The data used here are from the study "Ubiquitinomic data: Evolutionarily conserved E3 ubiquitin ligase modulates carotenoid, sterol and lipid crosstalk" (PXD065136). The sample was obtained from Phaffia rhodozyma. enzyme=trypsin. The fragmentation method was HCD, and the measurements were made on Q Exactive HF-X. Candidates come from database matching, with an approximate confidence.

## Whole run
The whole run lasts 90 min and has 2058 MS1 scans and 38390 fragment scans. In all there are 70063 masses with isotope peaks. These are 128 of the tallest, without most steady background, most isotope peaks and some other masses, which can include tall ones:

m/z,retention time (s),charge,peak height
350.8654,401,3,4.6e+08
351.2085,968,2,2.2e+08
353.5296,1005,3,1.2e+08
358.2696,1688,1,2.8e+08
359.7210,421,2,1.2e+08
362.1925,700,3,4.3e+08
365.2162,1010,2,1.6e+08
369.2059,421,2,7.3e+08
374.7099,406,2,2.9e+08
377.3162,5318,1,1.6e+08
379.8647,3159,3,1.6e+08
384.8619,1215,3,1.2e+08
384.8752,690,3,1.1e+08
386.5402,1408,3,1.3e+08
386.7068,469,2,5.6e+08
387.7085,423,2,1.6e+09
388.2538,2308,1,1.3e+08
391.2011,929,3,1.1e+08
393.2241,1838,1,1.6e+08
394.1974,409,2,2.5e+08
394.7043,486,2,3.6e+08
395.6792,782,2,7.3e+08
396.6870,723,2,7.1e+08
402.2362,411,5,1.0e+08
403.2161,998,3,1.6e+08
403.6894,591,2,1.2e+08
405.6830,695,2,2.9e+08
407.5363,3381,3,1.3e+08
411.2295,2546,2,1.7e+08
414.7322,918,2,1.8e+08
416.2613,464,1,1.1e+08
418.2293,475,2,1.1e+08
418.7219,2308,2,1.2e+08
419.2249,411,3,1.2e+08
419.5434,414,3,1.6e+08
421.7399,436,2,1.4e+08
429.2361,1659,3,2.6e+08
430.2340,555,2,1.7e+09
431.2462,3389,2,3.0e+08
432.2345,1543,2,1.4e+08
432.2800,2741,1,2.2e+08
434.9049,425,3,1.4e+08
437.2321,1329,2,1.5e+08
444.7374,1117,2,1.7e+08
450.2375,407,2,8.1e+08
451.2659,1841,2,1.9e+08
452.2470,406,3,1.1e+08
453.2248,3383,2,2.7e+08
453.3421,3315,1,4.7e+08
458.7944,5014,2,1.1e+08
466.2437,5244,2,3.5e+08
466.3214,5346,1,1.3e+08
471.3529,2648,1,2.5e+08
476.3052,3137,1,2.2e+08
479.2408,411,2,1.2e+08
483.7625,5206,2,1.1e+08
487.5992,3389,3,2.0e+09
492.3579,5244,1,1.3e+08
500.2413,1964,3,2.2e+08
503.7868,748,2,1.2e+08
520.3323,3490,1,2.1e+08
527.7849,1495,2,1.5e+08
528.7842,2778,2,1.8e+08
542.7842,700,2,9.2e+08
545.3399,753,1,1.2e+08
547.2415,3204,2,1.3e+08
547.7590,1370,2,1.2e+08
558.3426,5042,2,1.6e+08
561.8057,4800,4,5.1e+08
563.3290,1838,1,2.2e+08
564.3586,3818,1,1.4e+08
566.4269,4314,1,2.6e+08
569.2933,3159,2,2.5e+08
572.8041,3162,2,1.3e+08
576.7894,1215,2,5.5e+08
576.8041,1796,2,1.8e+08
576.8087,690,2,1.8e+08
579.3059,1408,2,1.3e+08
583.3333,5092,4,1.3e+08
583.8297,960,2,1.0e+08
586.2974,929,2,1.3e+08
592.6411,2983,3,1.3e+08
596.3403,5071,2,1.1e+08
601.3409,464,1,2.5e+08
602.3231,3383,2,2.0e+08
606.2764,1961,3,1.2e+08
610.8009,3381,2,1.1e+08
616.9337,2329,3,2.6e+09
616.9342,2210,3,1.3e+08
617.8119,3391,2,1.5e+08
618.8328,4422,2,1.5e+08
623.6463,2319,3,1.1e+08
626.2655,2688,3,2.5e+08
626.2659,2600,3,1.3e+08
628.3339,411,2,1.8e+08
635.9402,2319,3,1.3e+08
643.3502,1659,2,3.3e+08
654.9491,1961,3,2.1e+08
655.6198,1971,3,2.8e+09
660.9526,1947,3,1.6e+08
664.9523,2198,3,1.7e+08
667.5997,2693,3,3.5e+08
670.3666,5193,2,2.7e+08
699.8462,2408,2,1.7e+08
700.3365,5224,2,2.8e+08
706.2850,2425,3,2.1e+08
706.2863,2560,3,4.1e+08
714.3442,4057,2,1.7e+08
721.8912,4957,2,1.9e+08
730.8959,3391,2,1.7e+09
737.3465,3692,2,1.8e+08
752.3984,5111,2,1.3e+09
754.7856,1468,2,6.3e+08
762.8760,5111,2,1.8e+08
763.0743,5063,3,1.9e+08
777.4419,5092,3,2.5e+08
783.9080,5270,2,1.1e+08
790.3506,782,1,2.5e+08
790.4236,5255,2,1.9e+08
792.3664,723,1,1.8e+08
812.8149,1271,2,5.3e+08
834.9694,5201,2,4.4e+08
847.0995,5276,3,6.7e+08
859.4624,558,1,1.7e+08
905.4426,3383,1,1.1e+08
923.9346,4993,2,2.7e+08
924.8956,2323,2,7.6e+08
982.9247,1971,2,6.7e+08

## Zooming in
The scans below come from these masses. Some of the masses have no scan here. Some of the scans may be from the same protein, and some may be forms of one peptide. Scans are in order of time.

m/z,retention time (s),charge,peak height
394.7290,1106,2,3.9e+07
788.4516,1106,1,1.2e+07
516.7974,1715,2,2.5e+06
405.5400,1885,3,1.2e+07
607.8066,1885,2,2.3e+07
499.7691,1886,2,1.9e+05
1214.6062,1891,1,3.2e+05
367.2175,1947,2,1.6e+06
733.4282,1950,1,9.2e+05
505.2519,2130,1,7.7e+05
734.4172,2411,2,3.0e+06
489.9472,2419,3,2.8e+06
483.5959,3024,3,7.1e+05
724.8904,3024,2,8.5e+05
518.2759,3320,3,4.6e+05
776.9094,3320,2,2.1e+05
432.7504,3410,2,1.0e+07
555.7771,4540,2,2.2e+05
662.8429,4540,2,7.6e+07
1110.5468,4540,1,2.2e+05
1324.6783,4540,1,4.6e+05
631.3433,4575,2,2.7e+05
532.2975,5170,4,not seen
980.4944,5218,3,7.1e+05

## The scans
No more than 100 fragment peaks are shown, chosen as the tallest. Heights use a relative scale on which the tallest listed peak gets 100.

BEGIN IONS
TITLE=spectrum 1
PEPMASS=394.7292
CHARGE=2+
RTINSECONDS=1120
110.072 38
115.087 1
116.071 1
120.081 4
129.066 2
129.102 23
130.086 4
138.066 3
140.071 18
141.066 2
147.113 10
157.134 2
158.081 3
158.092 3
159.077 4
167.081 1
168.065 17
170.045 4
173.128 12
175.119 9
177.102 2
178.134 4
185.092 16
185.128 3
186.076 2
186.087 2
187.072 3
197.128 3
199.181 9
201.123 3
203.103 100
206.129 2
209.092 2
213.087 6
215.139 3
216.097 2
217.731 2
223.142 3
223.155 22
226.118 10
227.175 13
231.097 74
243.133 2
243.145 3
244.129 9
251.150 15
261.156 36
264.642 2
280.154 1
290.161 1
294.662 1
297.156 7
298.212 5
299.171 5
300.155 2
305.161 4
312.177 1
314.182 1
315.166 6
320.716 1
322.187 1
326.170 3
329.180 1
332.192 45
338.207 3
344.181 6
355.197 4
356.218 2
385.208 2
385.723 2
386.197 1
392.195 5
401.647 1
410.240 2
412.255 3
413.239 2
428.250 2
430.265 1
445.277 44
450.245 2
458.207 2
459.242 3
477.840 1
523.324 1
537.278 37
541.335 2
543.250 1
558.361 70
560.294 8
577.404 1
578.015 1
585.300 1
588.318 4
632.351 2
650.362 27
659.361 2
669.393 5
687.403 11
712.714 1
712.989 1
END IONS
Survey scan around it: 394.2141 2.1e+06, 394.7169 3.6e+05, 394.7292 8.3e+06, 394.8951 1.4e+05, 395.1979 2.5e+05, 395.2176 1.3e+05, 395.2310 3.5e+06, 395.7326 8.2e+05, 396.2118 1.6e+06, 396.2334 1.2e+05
Sequence: TEILANK - 0.99
Peaks accounted for:
129.102: y1-H2O
130.086: y1-NH3
147.113: y1
157.134: LA-CO internal
158.092: AN-CO internal
185.128: LA internal
186.087: AN internal
199.181: IL-CO internal
203.103: a2
213.087: b2-H2O
215.139: EI-CO internal
223.142: y4++
227.175: IL internal
231.097: b2
243.133: EI internal
243.145: y2-H2O
244.129: y2-NH3
261.156: y2
298.212: ILA internal
299.171: LAN internal
314.182: y3-H2O
315.166: y3-NH3
326.170: b3-H2O
332.192: y3
338.207: EIL-H2O internal
344.181: b3
356.218: EIL internal
385.723: precursor-H2O++
412.255: ILAN internal
428.250: y4-NH3
445.277: y4
541.335: y5-NH3
558.361: y5
669.393: y6-H2O
687.403: y6

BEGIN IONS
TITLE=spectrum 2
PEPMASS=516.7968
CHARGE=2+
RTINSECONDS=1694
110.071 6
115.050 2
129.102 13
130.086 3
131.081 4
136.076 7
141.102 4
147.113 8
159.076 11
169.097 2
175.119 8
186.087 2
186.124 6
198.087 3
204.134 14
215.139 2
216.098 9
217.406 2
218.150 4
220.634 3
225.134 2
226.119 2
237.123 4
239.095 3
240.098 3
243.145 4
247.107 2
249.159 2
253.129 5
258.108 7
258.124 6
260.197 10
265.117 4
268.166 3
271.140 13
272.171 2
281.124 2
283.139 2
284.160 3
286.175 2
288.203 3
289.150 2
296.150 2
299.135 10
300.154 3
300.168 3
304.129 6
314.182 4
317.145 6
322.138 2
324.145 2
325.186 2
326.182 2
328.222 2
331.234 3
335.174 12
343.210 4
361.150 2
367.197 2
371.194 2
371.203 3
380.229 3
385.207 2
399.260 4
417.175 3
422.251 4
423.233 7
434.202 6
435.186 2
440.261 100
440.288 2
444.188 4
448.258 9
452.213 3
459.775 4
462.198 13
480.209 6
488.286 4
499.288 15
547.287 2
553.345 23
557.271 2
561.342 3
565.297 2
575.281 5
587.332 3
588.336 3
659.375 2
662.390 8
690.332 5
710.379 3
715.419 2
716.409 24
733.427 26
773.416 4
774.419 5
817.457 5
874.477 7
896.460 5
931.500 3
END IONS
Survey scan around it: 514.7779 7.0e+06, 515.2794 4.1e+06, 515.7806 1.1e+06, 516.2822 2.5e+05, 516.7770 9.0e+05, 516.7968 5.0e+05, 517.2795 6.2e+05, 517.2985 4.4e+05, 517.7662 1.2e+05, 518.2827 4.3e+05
Sequence: GK(+114.04)ATILMGK - 0.99
Peaks accounted for:
129.102: y1-H2O
130.086: y1-NH3
147.113: y1
186.124: y2-H2O
204.134: y2
268.166: ATI-H2O internal
272.171: a2
283.139: b2-NH3
286.175: ATI internal
300.168: b2
328.222: TIL internal
335.174: y3
343.210: a3
371.203: b3
399.260: ATIL internal
448.258: y4
488.286: y8++
561.342: y5
662.390: y6
715.419: y7-H2O
733.427: y7
Probable co-eluting peptide: TGGTYIPPAR, charge 2, m/z 516.78; its peaks: b2 159.076, y1 175.119, b3 216.098, b4 317.145, y4 440.261, b5 480.209, y5 553.345, y6 716.409, y7 817.457, y8 874.477, y9 931.500

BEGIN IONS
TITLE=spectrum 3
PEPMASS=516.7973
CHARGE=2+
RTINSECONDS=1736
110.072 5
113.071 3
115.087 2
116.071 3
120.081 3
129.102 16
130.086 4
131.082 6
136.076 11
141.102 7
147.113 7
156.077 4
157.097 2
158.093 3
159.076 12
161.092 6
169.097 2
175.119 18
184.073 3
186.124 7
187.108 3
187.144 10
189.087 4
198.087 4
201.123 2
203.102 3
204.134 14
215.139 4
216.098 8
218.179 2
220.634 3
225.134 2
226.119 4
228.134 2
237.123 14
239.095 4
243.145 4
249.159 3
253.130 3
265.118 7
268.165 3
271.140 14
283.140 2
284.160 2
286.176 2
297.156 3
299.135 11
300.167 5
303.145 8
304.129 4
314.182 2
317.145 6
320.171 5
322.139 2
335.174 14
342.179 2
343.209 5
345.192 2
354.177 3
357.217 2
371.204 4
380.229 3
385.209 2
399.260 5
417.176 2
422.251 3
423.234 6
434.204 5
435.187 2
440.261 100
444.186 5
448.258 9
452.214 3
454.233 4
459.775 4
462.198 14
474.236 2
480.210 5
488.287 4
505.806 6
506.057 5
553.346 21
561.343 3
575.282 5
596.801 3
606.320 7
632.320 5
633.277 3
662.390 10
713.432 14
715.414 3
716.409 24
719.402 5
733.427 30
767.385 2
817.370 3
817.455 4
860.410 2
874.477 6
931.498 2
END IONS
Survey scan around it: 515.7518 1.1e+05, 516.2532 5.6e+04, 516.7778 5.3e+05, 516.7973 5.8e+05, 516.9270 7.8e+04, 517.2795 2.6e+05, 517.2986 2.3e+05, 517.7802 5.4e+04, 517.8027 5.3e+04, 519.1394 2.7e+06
Same precursor as scan 2. Shared peaks include that scan's y1, y2, y3, y4, y5, y6, y7 and y8++.
Sequence: GK(+114.04)ATILMGK - 0.99
Peaks accounted for:
129.102: y1-H2O
130.086: y1-NH3
147.113: y1
186.124: y2-H2O
187.108: y2-NH3
204.134: y2
268.165: ATI-H2O internal
283.140: b2-NH3
286.176: ATI internal
300.167: b2
335.174: y3
343.209: a3
354.177: b3-NH3
371.204: b3
399.260: ATIL internal
448.258: y4
488.287: y8++
561.343: y5
662.390: y6
715.414: y7-H2O
733.427: y7
Probable co-eluting peptide: TGGTYIPPAR, charge 2, m/z 516.78; its peaks: b2 159.076, y1 175.119, b3 216.098, b4 317.145, y4 440.261, b5 480.210, y5 553.346, y6 716.409, y7 817.455, y8 874.477, y9 931.498

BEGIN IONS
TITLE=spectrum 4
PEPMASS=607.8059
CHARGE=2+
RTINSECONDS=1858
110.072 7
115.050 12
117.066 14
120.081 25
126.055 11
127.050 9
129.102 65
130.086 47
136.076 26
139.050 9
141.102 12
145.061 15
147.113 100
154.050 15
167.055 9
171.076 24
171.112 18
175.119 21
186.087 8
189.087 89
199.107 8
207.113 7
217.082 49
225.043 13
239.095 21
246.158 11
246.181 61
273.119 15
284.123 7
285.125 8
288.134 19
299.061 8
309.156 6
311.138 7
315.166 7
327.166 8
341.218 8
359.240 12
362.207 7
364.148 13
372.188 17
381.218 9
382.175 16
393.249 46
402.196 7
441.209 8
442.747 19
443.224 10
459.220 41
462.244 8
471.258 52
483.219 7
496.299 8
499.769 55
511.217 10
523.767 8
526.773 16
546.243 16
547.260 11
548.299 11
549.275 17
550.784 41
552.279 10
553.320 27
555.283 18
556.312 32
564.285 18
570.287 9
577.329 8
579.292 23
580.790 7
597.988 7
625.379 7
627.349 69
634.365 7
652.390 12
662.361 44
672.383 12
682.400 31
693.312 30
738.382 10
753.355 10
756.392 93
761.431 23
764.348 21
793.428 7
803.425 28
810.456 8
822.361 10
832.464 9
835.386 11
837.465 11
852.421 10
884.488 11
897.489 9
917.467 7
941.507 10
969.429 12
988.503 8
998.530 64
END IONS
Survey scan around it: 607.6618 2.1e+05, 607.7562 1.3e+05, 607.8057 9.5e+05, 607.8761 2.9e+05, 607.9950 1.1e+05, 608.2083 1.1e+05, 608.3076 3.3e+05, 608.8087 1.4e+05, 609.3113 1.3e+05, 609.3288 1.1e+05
Sequence: SEK(+114.04)EAYFVK - 0.99
Peaks accounted for:
120.081: Imm-F
129.102: y1-H2O
130.086: y1-NH3
136.076: Imm-Y
147.113: y1
189.087: a2
217.082: b2
246.181: y2
311.138: YF internal
364.148: EAY internal
372.188: EK(+114.04) internal
382.175: AYF internal
393.249: y3
441.209: b3-H2O
443.224: K(+114.04)EA internal
459.220: b3
499.769: y7++
511.217: EAYF internal
555.283: y8-H2O++
556.312: y4
564.285: y8++
627.349: y5
738.382: y6-H2O
756.392: y6
822.361: b6
969.429: b7
998.530: y7

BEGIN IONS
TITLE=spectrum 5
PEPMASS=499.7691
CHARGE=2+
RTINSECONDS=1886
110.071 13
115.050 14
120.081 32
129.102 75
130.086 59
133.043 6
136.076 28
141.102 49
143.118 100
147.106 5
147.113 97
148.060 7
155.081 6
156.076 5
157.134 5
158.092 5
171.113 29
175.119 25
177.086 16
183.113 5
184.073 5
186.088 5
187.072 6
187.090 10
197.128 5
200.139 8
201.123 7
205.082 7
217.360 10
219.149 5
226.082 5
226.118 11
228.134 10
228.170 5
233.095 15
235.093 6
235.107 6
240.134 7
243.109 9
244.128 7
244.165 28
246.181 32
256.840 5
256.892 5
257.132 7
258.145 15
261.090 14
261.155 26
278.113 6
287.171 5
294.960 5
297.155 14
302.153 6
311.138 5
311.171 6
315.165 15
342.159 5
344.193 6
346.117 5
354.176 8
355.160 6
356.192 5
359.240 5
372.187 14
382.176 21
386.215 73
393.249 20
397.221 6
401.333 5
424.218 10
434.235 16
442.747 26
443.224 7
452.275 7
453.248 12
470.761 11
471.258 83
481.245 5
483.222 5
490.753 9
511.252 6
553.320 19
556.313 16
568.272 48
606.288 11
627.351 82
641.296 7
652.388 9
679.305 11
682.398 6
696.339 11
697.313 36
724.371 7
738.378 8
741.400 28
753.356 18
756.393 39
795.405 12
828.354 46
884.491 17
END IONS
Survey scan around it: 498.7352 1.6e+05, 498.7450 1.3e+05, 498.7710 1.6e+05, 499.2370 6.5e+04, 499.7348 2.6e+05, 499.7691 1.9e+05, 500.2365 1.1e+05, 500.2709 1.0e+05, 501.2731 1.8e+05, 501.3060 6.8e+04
Compared with scan 4, this peptide measures about 216.07 Da lighter. The peaks in common include that scan's y1, y2, y3, y4, y5 and y6. Moved by the same mass: that scan's b6 to 606.288 (b4 here), b7 to 753.356 (b5 here).
Sequence: K(+114.04)EAYFVK - 0.99
Peaks accounted for:
120.081: Imm-F
129.102: y1-H2O
130.086: y1-NH3
136.076: Imm-Y
147.113: y1
228.170: y2-H2O
246.181: y2
344.193: a2
354.176: b2-H2O
355.160: b2-NH3
372.187: b2
382.176: AYF internal
393.249: y3
443.224: b3
481.245: AYFV internal
556.313: y4
606.288: b4
627.351: y5
738.378: y6-H2O
753.356: b5
756.393: y6

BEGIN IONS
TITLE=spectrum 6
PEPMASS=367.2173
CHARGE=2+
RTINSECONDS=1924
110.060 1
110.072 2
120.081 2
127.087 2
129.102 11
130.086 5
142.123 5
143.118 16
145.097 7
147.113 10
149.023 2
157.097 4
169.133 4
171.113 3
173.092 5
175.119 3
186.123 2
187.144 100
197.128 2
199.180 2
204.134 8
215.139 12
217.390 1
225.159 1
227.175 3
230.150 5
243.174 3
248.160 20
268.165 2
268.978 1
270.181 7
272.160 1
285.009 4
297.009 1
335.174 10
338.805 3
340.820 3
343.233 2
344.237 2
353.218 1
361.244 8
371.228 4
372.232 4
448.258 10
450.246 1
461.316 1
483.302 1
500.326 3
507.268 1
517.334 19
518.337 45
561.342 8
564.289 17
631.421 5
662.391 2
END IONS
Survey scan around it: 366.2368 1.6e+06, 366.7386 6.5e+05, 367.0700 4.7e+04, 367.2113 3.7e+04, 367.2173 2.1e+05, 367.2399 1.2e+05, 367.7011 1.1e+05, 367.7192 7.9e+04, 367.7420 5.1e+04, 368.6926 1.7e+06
Against scan 2, the neutral mass is about 299.16 Da lighter. The peaks in common include scan 2's y1, y2, y3, y4, y5 and y6.
Sequence: ATILMGK - 0.99
Peaks accounted for:
129.102: y1-H2O
130.086: y1-NH3
145.097: a2
147.113: y1
173.092: b2
186.123: y2-H2O
204.134: y2
268.165: b3-H2O
335.174: y3
448.258: y4
561.342: y5
662.391: y6

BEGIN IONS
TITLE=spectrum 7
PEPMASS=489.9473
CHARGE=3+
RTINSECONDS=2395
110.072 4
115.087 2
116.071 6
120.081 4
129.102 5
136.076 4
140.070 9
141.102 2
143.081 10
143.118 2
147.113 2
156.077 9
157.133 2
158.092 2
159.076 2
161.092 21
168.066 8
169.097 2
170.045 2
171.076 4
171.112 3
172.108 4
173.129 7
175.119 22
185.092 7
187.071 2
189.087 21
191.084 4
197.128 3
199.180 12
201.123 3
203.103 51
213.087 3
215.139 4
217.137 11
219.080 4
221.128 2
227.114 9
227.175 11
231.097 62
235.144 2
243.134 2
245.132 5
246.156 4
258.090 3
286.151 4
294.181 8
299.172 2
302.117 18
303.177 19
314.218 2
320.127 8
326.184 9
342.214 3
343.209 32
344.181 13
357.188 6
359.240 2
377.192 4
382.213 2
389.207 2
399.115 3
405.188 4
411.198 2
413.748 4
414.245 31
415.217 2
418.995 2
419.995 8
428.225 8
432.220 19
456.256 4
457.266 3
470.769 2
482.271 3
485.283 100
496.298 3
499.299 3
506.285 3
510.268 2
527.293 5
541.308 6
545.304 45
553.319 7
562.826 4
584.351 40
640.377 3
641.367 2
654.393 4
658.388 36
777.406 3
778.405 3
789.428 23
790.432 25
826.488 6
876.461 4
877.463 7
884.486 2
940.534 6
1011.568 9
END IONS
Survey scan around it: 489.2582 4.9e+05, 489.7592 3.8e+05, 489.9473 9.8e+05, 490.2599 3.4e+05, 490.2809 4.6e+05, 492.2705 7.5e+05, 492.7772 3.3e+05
Relative to scan 1, this peptide measures about 679.38 Da heavier. Shared peaks include that scan's b2 and b3. Shifted by that mass, divided by the ion's charge: that scan's y1 to 826.488 (y7 here), y2 to 940.534 (y8 here), y3 to 1011.568 (y9 here), y4++ to 562.826 (y10++ here).
Sequence: TEILANK(+114.04)VAAPAR - 0.99
Peaks accounted for:
115.087: AA-CO internal
141.102: AP-CO internal
143.081: AA internal
143.118: VA-CO internal
158.092: y1-NH3
169.097: AP internal
171.112: VA internal
172.108: y3++
175.119: y1
199.180: IL-CO internal
203.103: a2
213.087: b2-H2O
215.139: EI-CO internal
227.175: IL internal
231.097: b2
243.134: EI internal
246.156: y2
299.172: LAN internal
314.218: K(+114.04)V-CO internal
326.184: y3-NH3
342.214: K(+114.04)V internal
343.209: y3
344.181: b3
357.188: NK(+114.04) internal
413.748: y7++
414.245: y4
428.225: ANK(+114.04) internal
456.256: NK(+114.04)V internal
457.266: b4
470.769: y8++
485.283: y5
506.285: y9++
527.293: ANK(+114.04)V internal
541.308: LANK(+114.04) internal
562.826: y10++
584.351: y6
826.488: y7
884.486: b7
940.534: y8
1011.568: y9
Probable co-eluting peptide: TSMLLEQR, charge 2, m/z 489.26; its peaks: b2 189.087, y2 303.177, b3 320.127, y3 432.220, y4 545.304, y5 658.388, y6 789.428, y7 876.461

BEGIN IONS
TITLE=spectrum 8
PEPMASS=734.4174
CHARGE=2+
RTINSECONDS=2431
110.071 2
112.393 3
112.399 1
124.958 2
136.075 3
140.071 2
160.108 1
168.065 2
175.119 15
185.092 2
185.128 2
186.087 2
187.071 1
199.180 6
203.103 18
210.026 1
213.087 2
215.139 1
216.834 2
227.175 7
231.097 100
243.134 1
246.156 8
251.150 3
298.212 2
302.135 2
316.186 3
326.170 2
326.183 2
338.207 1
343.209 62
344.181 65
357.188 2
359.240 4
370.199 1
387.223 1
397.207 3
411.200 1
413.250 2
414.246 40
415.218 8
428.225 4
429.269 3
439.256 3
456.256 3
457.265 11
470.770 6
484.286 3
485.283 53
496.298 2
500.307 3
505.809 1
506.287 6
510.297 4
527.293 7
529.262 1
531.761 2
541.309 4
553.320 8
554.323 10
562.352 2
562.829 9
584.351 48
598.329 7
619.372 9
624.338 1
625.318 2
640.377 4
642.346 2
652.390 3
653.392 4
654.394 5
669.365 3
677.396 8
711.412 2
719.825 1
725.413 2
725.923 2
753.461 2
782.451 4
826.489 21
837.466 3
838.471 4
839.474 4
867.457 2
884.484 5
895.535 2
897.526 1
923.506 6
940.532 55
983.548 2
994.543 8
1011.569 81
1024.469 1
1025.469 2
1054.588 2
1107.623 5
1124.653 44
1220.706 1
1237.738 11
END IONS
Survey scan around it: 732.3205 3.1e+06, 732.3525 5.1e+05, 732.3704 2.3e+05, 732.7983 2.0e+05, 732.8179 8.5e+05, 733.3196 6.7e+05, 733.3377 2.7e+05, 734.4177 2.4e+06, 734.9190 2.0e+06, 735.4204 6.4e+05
Same neutral mass as scan 7, in a different charge state. The peaks in common include that scan's y5, y6, y7, y8, y8++, y9, y9++ and y10++.
Sequence: TEILANK(+114.04)VAAPAR - 0.99
Peaks accounted for:
175.119: y1
185.128: LA internal
186.087: AN internal
199.180: IL-CO internal
203.103: a2
213.087: b2-H2O
215.139: EI-CO internal
227.175: IL internal
231.097: b2
243.134: EI internal
246.156: y2
298.212: ILA internal
316.186: a3
326.170: b3-H2O
326.183: y3-NH3
343.209: y3
344.181: b3
357.188: NK(+114.04) internal
413.250: K(+114.04)VA internal
414.246: y4
428.225: ANK(+114.04) internal
429.269: a4
439.256: b4-H2O
456.256: NK(+114.04)V internal
457.265: b4
470.770: y8++
484.286: K(+114.04)VAA internal
485.283: y5
506.287: y9++
510.297: b5-H2O
527.293: ANK(+114.04)V internal
541.309: LANK(+114.04) internal
554.323: y10-NH3++
562.829: y10++
584.351: y6
619.372: y11++
624.338: b6-H2O
625.318: b6-NH3
642.346: b6
725.413: precursor-H2O++
826.489: y7
867.457: b7-NH3
884.484: b7
923.506: y8-NH3
940.532: y8
983.548: b8
994.543: y9-NH3
1011.569: y9
1054.588: b9
1107.623: b10-H2O
1124.653: y10
1220.706: y11-NH3
1237.738: y11

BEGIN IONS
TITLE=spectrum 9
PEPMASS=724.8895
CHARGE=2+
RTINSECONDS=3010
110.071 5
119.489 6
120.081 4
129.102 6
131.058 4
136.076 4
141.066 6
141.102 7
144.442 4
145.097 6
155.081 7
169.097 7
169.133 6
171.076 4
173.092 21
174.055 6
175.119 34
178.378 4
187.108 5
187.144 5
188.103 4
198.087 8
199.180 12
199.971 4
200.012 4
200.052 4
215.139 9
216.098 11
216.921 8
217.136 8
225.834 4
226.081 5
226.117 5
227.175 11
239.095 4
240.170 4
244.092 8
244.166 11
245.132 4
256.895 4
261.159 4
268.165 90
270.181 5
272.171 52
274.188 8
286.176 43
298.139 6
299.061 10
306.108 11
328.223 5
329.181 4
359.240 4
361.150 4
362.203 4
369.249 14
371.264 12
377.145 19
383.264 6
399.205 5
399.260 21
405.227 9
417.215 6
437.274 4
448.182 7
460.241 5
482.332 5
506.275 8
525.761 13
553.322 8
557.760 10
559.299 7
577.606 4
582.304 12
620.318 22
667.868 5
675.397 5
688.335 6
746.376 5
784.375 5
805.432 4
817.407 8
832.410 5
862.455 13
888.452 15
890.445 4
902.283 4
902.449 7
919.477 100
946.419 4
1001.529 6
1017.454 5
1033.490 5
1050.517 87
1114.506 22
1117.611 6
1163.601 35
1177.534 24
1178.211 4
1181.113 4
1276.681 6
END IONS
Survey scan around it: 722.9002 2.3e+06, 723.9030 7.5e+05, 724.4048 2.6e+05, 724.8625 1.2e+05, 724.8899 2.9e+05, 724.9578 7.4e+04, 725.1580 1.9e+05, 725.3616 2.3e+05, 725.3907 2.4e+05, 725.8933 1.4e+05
Against scan 6, this peptide measures about 715.34 Da heavier. The peaks in common include that scan's b2. Moved by the same mass: that scan's y1 to 862.455 (y6 here), y2 to 919.477 (y7 here), y3 to 1050.517 (y8 here), y4 to 1163.601 (y9 here), y5 to 1276.681 (y10 here).
Sequence: ATILMGK(+114.04)NTMVR - 0.99
Peaks accounted for:
145.097: a2
155.081: b2-H2O
173.092: b2
175.119: y1
187.144: TI-CO internal
188.103: NT-CO internal
198.087: NT-H2O internal
199.180: IL-CO internal
215.139: TI internal
216.098: NT internal
217.136: LM-CO internal
227.175: IL internal
245.132: LM internal
268.165: b3-H2O
274.188: y2
286.176: b3
328.223: TIL internal
371.264: a4
399.260: b4
405.227: y3
460.241: y7++
506.275: y4
525.761: y8++
582.304: y9++
620.318: y5
862.455: y6
902.449: y7-NH3
919.477: y7
1033.490: y8-NH3
1050.517: y8
1163.601: y9
1276.681: y10

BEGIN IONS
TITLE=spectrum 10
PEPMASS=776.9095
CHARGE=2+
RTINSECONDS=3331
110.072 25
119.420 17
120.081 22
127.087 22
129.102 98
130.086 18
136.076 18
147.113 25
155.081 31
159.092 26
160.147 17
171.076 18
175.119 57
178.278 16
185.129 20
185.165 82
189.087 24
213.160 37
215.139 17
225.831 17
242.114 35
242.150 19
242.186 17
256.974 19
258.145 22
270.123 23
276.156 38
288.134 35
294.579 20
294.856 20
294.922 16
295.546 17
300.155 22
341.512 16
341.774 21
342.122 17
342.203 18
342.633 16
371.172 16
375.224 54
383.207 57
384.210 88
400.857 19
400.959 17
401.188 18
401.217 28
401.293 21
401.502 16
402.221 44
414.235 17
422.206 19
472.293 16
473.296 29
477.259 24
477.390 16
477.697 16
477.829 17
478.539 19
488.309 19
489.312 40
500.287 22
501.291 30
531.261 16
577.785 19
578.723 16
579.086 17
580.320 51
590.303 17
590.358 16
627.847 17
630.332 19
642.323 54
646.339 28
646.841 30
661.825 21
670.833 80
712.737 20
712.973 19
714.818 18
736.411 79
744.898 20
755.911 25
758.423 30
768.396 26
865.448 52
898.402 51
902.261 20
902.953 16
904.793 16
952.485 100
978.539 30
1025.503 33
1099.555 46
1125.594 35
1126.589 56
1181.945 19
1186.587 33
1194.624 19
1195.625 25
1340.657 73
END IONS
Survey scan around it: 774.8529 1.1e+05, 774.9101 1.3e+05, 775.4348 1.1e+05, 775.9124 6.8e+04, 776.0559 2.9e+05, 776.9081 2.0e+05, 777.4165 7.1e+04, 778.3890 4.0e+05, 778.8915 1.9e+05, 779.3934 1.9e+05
Sequence: IVGPSFSEGVYK(+114.04)R - 0.99
Peaks accounted for:
120.081: Imm-F
136.076: Imm-Y
175.119: y1
185.165: a2
213.160: b2
242.114: GPS internal
242.186: a3
580.320: y3
642.323: y10++
661.825: y11-H2O++
670.833: y11++
736.411: y5
768.396: precursor-NH3++
865.448: y6
952.485: y7
1099.555: y8
1186.587: y9
1340.657: y11

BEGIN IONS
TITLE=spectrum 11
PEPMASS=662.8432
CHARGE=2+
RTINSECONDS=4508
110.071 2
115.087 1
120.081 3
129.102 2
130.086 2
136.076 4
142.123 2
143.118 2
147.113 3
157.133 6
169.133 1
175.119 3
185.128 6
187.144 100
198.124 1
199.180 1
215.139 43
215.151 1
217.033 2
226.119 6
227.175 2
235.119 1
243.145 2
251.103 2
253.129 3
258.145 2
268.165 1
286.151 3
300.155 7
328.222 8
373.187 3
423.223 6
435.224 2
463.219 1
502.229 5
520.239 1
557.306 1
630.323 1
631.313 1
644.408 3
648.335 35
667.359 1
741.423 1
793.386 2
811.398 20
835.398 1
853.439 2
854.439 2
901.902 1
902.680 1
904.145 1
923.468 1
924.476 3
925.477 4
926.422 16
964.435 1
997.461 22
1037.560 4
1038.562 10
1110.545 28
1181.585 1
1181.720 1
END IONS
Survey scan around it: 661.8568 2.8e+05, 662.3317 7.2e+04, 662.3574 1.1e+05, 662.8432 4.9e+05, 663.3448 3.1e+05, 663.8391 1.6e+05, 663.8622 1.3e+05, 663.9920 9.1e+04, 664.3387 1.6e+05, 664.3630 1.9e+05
Sequence: TILADYPQFEK - 0.99
Peaks accounted for:
120.081: Imm-F
129.102: y1-H2O
130.086: y1-NH3
136.076: Imm-Y
147.113: y1
157.133: LA-CO internal
185.128: LA internal
187.144: a2
198.124: PQ-CO internal
199.180: IL-CO internal
215.139: b2
226.119: PQ internal
227.175: IL internal
258.145: y2-H2O
300.155: LAD internal
328.222: b3
373.187: PQF internal
423.223: y3
463.219: LADY internal
502.229: PQFE internal
630.323: y5-H2O
631.313: y5-NH3
648.335: y5
793.386: y6-H2O
811.398: y6
926.422: y7
997.461: y8
1110.545: y9

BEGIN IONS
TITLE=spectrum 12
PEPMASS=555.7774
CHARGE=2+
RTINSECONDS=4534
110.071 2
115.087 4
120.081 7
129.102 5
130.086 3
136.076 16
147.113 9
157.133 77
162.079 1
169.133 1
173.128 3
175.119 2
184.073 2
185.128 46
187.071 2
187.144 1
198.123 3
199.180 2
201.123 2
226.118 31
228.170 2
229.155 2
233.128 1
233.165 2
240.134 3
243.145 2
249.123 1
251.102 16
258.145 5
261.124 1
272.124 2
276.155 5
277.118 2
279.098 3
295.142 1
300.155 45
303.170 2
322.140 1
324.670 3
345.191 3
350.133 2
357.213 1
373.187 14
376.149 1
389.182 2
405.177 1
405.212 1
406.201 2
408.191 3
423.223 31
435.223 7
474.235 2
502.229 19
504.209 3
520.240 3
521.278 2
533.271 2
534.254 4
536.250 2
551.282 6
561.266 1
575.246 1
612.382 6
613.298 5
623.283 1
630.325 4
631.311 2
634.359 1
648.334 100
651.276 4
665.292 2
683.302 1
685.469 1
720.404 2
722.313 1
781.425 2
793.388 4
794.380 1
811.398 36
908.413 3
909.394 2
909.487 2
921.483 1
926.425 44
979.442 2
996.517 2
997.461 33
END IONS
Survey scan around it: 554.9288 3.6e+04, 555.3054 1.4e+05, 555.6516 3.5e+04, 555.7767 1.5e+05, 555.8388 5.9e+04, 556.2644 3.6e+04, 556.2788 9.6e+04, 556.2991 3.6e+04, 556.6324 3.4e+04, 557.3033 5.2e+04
Against scan 11, the neutral mass is about 214.13 Da lighter. The two peak together, so the shorter may have broken off the longer in the ion source. Recurring here: scan 11's y1, y3, y5, y6, y7 and y8.
Sequence: LADYPQFEK - 0.99
Peaks accounted for:
120.081: Imm-F
129.102: y1-H2O
130.086: y1-NH3
136.076: Imm-Y
147.113: y1
157.133: a2
185.128: b2
187.071: AD internal
198.123: PQ-CO internal
226.118: PQ internal
233.128: YP-CO internal
249.123: FE-CO internal
251.102: DY-CO internal
258.145: y2-H2O
261.124: YP internal
276.155: y2
277.118: FE internal
279.098: DY internal
300.155: b3
324.670: y5++
350.133: ADY internal
373.187: PQF internal
376.149: DYP internal
389.182: YPQ internal
405.177: QFE internal
405.212: y3-H2O
406.201: y6++
423.223: y3
502.229: PQFE internal
504.209: DYPQ internal
533.271: y4-H2O
534.254: y4-NH3
536.250: YPQF internal
551.282: y4
630.325: y5-H2O
631.311: y5-NH3
648.334: y5
793.388: y6-H2O
811.398: y6
908.413: y7-H2O
909.394: y7-NH3
926.425: y7
979.442: y8-H2O
997.461: y8

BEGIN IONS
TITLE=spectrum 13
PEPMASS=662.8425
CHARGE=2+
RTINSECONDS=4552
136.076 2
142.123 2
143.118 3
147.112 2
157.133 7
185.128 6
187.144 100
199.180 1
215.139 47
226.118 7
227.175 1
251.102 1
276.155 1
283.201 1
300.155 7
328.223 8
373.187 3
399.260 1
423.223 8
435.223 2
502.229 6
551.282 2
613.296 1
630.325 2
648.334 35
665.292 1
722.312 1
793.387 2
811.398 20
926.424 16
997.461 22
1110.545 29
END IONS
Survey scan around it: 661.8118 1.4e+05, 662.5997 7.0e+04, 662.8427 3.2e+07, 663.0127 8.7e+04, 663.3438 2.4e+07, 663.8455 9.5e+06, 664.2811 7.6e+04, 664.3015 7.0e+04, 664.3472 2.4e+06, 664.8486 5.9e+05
The same precursor as scan 11. The peaks in common include scan 11's b3, y1, y3, y5, y6, y7, y8 and y9.
Sequence: TILADYPQFEK - 0.99
Peaks accounted for:
136.076: Imm-Y
147.112: y1
157.133: LA-CO internal
185.128: LA internal
187.144: a2
199.180: IL-CO internal
215.139: b2
226.118: PQ internal
227.175: IL internal
276.155: y2
300.155: LAD internal
328.223: b3
373.187: PQF internal
399.260: b4
423.223: y3
502.229: PQFE internal
551.282: y4
630.325: y5-H2O
648.334: y5
793.387: y6-H2O
811.398: y6
926.424: y7
997.461: y8
1110.545: y9

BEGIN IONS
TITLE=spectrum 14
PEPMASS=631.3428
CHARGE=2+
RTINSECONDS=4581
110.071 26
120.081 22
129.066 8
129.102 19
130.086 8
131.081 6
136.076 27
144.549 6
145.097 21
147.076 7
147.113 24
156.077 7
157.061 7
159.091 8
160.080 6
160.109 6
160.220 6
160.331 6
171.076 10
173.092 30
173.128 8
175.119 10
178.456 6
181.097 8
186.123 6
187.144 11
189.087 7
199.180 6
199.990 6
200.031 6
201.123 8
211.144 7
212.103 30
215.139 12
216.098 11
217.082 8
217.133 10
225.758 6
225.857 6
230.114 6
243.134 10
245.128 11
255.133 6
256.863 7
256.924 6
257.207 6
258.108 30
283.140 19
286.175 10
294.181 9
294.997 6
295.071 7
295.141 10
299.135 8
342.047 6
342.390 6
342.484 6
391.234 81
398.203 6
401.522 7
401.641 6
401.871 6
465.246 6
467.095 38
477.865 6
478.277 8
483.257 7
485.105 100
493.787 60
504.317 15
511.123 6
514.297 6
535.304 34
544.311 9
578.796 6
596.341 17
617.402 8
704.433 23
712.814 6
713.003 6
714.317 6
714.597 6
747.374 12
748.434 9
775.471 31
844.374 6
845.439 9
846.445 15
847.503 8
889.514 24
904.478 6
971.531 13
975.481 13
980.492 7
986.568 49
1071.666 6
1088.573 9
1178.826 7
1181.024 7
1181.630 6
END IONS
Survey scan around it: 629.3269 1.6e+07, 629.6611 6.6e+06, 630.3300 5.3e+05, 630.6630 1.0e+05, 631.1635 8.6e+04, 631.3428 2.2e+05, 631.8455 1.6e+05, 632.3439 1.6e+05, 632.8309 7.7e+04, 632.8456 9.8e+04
Sequence: SSTPNASLLPFK - 0.99
Peaks accounted for:
120.081: Imm-F
129.102: y1-H2O
130.086: y1-NH3
147.076: a2
147.113: y1
157.061: b2-H2O
258.108: b3-H2O
283.140: PNA internal
294.181: y2
391.234: y3
483.257: PNASL internal
493.787: y9++
504.317: y4
535.304: y10-H2O++
544.311: y10++
596.341: PNASLL internal
617.402: y5
704.433: y6
775.471: y7
889.514: y8
986.568: y9

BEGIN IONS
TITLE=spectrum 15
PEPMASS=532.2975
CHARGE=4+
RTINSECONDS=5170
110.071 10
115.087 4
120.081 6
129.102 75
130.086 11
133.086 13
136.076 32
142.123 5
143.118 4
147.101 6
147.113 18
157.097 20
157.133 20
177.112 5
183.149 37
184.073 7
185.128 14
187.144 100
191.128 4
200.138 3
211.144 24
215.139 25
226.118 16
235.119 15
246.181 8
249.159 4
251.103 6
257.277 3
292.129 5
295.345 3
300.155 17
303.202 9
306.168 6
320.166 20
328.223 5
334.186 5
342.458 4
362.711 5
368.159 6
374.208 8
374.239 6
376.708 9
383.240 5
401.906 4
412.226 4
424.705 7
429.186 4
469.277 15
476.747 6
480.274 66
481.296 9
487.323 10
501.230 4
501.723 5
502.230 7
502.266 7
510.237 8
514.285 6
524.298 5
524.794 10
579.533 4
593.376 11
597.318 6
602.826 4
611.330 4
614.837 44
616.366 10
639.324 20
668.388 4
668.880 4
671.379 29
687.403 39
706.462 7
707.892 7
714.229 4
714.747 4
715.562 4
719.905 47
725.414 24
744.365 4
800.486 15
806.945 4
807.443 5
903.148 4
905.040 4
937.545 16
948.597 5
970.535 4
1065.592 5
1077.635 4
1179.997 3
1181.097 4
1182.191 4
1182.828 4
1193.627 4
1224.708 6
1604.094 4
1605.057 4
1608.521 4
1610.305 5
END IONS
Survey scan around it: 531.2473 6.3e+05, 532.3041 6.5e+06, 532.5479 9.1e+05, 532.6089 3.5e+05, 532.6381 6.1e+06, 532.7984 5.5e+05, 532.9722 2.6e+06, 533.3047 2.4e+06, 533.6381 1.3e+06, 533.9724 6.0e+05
Relative to scan 11, this peptide measures about 801.49 Da heavier. Recurring here: scan 11's b2, b3 and y1. Moved by the same mass: scan 11's y3 to 1224.708 (y9 here).
Sequence: TILADYPQFEK(+114.04)LLPHVK - 0.99
Peaks accounted for:
110.071: Imm-H
120.081: Imm-F
129.102: y1-H2O
130.086: y1-NH3
136.076: Imm-Y
147.113: y1
187.144: a2
215.139: b2
246.181: y2
300.155: LAD internal
328.223: b3
334.186: PHV internal
383.240: y3
502.230: PQFE internal
514.285: b5
593.376: y5
706.462: y6
725.414: y11++
744.365: PQFEK(+114.04) internal
806.945: y12++
807.443: y12++ isotope
948.597: y7
1077.635: y8
1224.708: y9

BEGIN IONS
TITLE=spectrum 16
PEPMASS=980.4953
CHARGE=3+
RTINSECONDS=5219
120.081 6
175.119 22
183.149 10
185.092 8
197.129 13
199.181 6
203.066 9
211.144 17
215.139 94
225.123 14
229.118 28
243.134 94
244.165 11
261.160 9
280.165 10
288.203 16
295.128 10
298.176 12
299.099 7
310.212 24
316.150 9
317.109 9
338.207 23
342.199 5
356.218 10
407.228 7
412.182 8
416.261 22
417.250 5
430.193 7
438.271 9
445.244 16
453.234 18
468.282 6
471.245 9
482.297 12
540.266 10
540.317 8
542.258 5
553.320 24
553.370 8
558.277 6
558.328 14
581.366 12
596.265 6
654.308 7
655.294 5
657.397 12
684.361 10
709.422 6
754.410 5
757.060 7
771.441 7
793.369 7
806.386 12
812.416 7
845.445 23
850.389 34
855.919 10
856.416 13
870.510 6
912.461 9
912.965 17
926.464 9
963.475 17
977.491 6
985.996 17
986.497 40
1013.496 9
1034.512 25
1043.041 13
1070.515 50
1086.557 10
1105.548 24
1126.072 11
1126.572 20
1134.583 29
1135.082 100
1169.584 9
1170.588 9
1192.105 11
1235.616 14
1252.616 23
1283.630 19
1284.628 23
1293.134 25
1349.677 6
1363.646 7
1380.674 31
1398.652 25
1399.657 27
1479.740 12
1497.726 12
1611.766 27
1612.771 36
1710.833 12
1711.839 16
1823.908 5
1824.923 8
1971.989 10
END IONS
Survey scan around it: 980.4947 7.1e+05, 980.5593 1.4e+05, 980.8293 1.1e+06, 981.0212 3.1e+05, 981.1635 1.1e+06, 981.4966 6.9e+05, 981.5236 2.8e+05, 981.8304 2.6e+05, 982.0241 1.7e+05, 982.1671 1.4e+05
Sequence: ELIDSNPSIFLVNVDNVGSNQMHQIR - 0.99
Peaks accounted for:
120.081: Imm-F
175.119: y1
185.092: PS internal
203.066: DS internal
215.139: a2
225.123: b2-H2O
229.118: ID internal
243.134: b2
261.160: IF internal
280.165: PSI-H2O internal
288.203: y2
298.176: PSI internal
299.099: DSN-H2O internal
316.150: IDS internal
317.109: DSN internal
338.207: b3-H2O
342.199: LID internal
356.218: b3
416.261: y3
430.193: IDSN internal
445.244: PSIF internal
453.234: b4-H2O
471.245: b4
540.266: b5-H2O
553.320: y4
558.277: b5
558.328: PSIFL internal
654.308: b6-H2O
655.294: b6-NH3
657.397: PSIFLV internal
684.361: y5
806.386: y14++
812.416: y6
855.919: y15++
856.416: y15++ isotope
912.461: y16++
912.965: y16++ isotope
926.464: y7
977.491: y17-NH3++
985.996: y17++
1013.496: y8
1070.515: y9
1126.072: y20-NH3++
1126.572: y20-NH3++ isotope
1134.583: y20++
1169.584: y10
1170.588: y10 isotope
1283.630: y11
1284.628: y11 isotope
1398.652: y12
1399.657: y12 isotope
1497.726: y13
1611.766: y14
1612.771: y14 isotope
1710.833: y15
1711.839: y15 isotope
1823.908: y16
1824.923: y16 isotope

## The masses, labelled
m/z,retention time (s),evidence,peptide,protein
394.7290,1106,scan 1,TEILANK,60S acidic ribosomal protein P0 (A0A0F7SKR3)
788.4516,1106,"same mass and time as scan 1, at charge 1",TEILANK,60S acidic ribosomal protein P0 (A0A0F7SKR3)
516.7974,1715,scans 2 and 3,GK(+114.04)ATILMGK,60S acidic ribosomal protein P0 (A0A0F7SKR3)
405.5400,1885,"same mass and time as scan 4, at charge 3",SEK(+114.04)EAYFVK,60S acidic ribosomal protein P0 (A0A0F7SKR3)
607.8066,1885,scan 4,SEK(+114.04)EAYFVK,60S acidic ribosomal protein P0 (A0A0F7SKR3)
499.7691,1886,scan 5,K(+114.04)EAYFVK,60S acidic ribosomal protein P0 (A0A0F7SKR3)
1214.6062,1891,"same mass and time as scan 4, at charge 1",SEK(+114.04)EAYFVK,60S acidic ribosomal protein P0 (A0A0F7SKR3)
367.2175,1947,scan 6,ATILMGK,60S acidic ribosomal protein P0 (A0A0F7SKR3)
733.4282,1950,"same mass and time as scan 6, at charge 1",ATILMGK,60S acidic ribosomal protein P0 (A0A0F7SKR3)
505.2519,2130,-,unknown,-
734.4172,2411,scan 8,TEILANK(+114.04)VAAPAR,60S acidic ribosomal protein P0 (A0A0F7SKR3)
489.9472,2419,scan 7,TEILANK(+114.04)VAAPAR,60S acidic ribosomal protein P0 (A0A0F7SKR3)
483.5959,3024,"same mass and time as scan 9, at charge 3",ATILMGK(+114.04)NTMVR,60S acidic ribosomal protein P0 (A0A0F7SKR3)
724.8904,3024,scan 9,ATILMGK(+114.04)NTMVR,60S acidic ribosomal protein P0 (A0A0F7SKR3)
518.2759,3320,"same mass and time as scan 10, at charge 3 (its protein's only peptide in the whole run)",IVGPSFSEGVYK(+114.04)R,Cytochrome P450 CYP3/CYP5/CYP6/CYP9 subfamilies (A0A0F7SXS0) (rests on one peptide)
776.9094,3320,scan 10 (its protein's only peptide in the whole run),IVGPSFSEGVYK(+114.04)R,Cytochrome P450 CYP3/CYP5/CYP6/CYP9 subfamilies (A0A0F7SXS0) (rests on one peptide)
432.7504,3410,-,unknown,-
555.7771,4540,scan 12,LADYPQFEK,60S acidic ribosomal protein P0 (A0A0F7SKR3)
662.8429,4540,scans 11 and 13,TILADYPQFEK,60S acidic ribosomal protein P0 (A0A0F7SKR3)
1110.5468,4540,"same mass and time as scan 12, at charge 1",LADYPQFEK,60S acidic ribosomal protein P0 (A0A0F7SKR3)
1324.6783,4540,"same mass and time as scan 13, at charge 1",TILADYPQFEK,60S acidic ribosomal protein P0 (A0A0F7SKR3)
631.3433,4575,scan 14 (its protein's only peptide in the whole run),SSTPNASLLPFK,1-acyl-sn-glycerol-3-phosphate acyltransferase (A0A0F7SU26) (rests on one peptide)
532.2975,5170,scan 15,TILADYPQFEK(+114.04)LLPHVK,60S acidic ribosomal protein P0 (A0A0F7SKR3)
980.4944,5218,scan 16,ELIDSNPSIFLVNVDNVGSNQMHQIR,60S acidic ribosomal protein P0 (A0A0F7SKR3)

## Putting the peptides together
- Scans 1, 2, 3, 4, 5, 6, 7, 8, 9, 11, 12, 13, 15 and 16: 11 peptides of 60S acidic ribosomal protein P0 (A0A0F7SKR3, Phaffia rhodozyma). These scans cover residues 6-14, 17-42, 47-60, 65-81 and 98-110 of its 312 residues.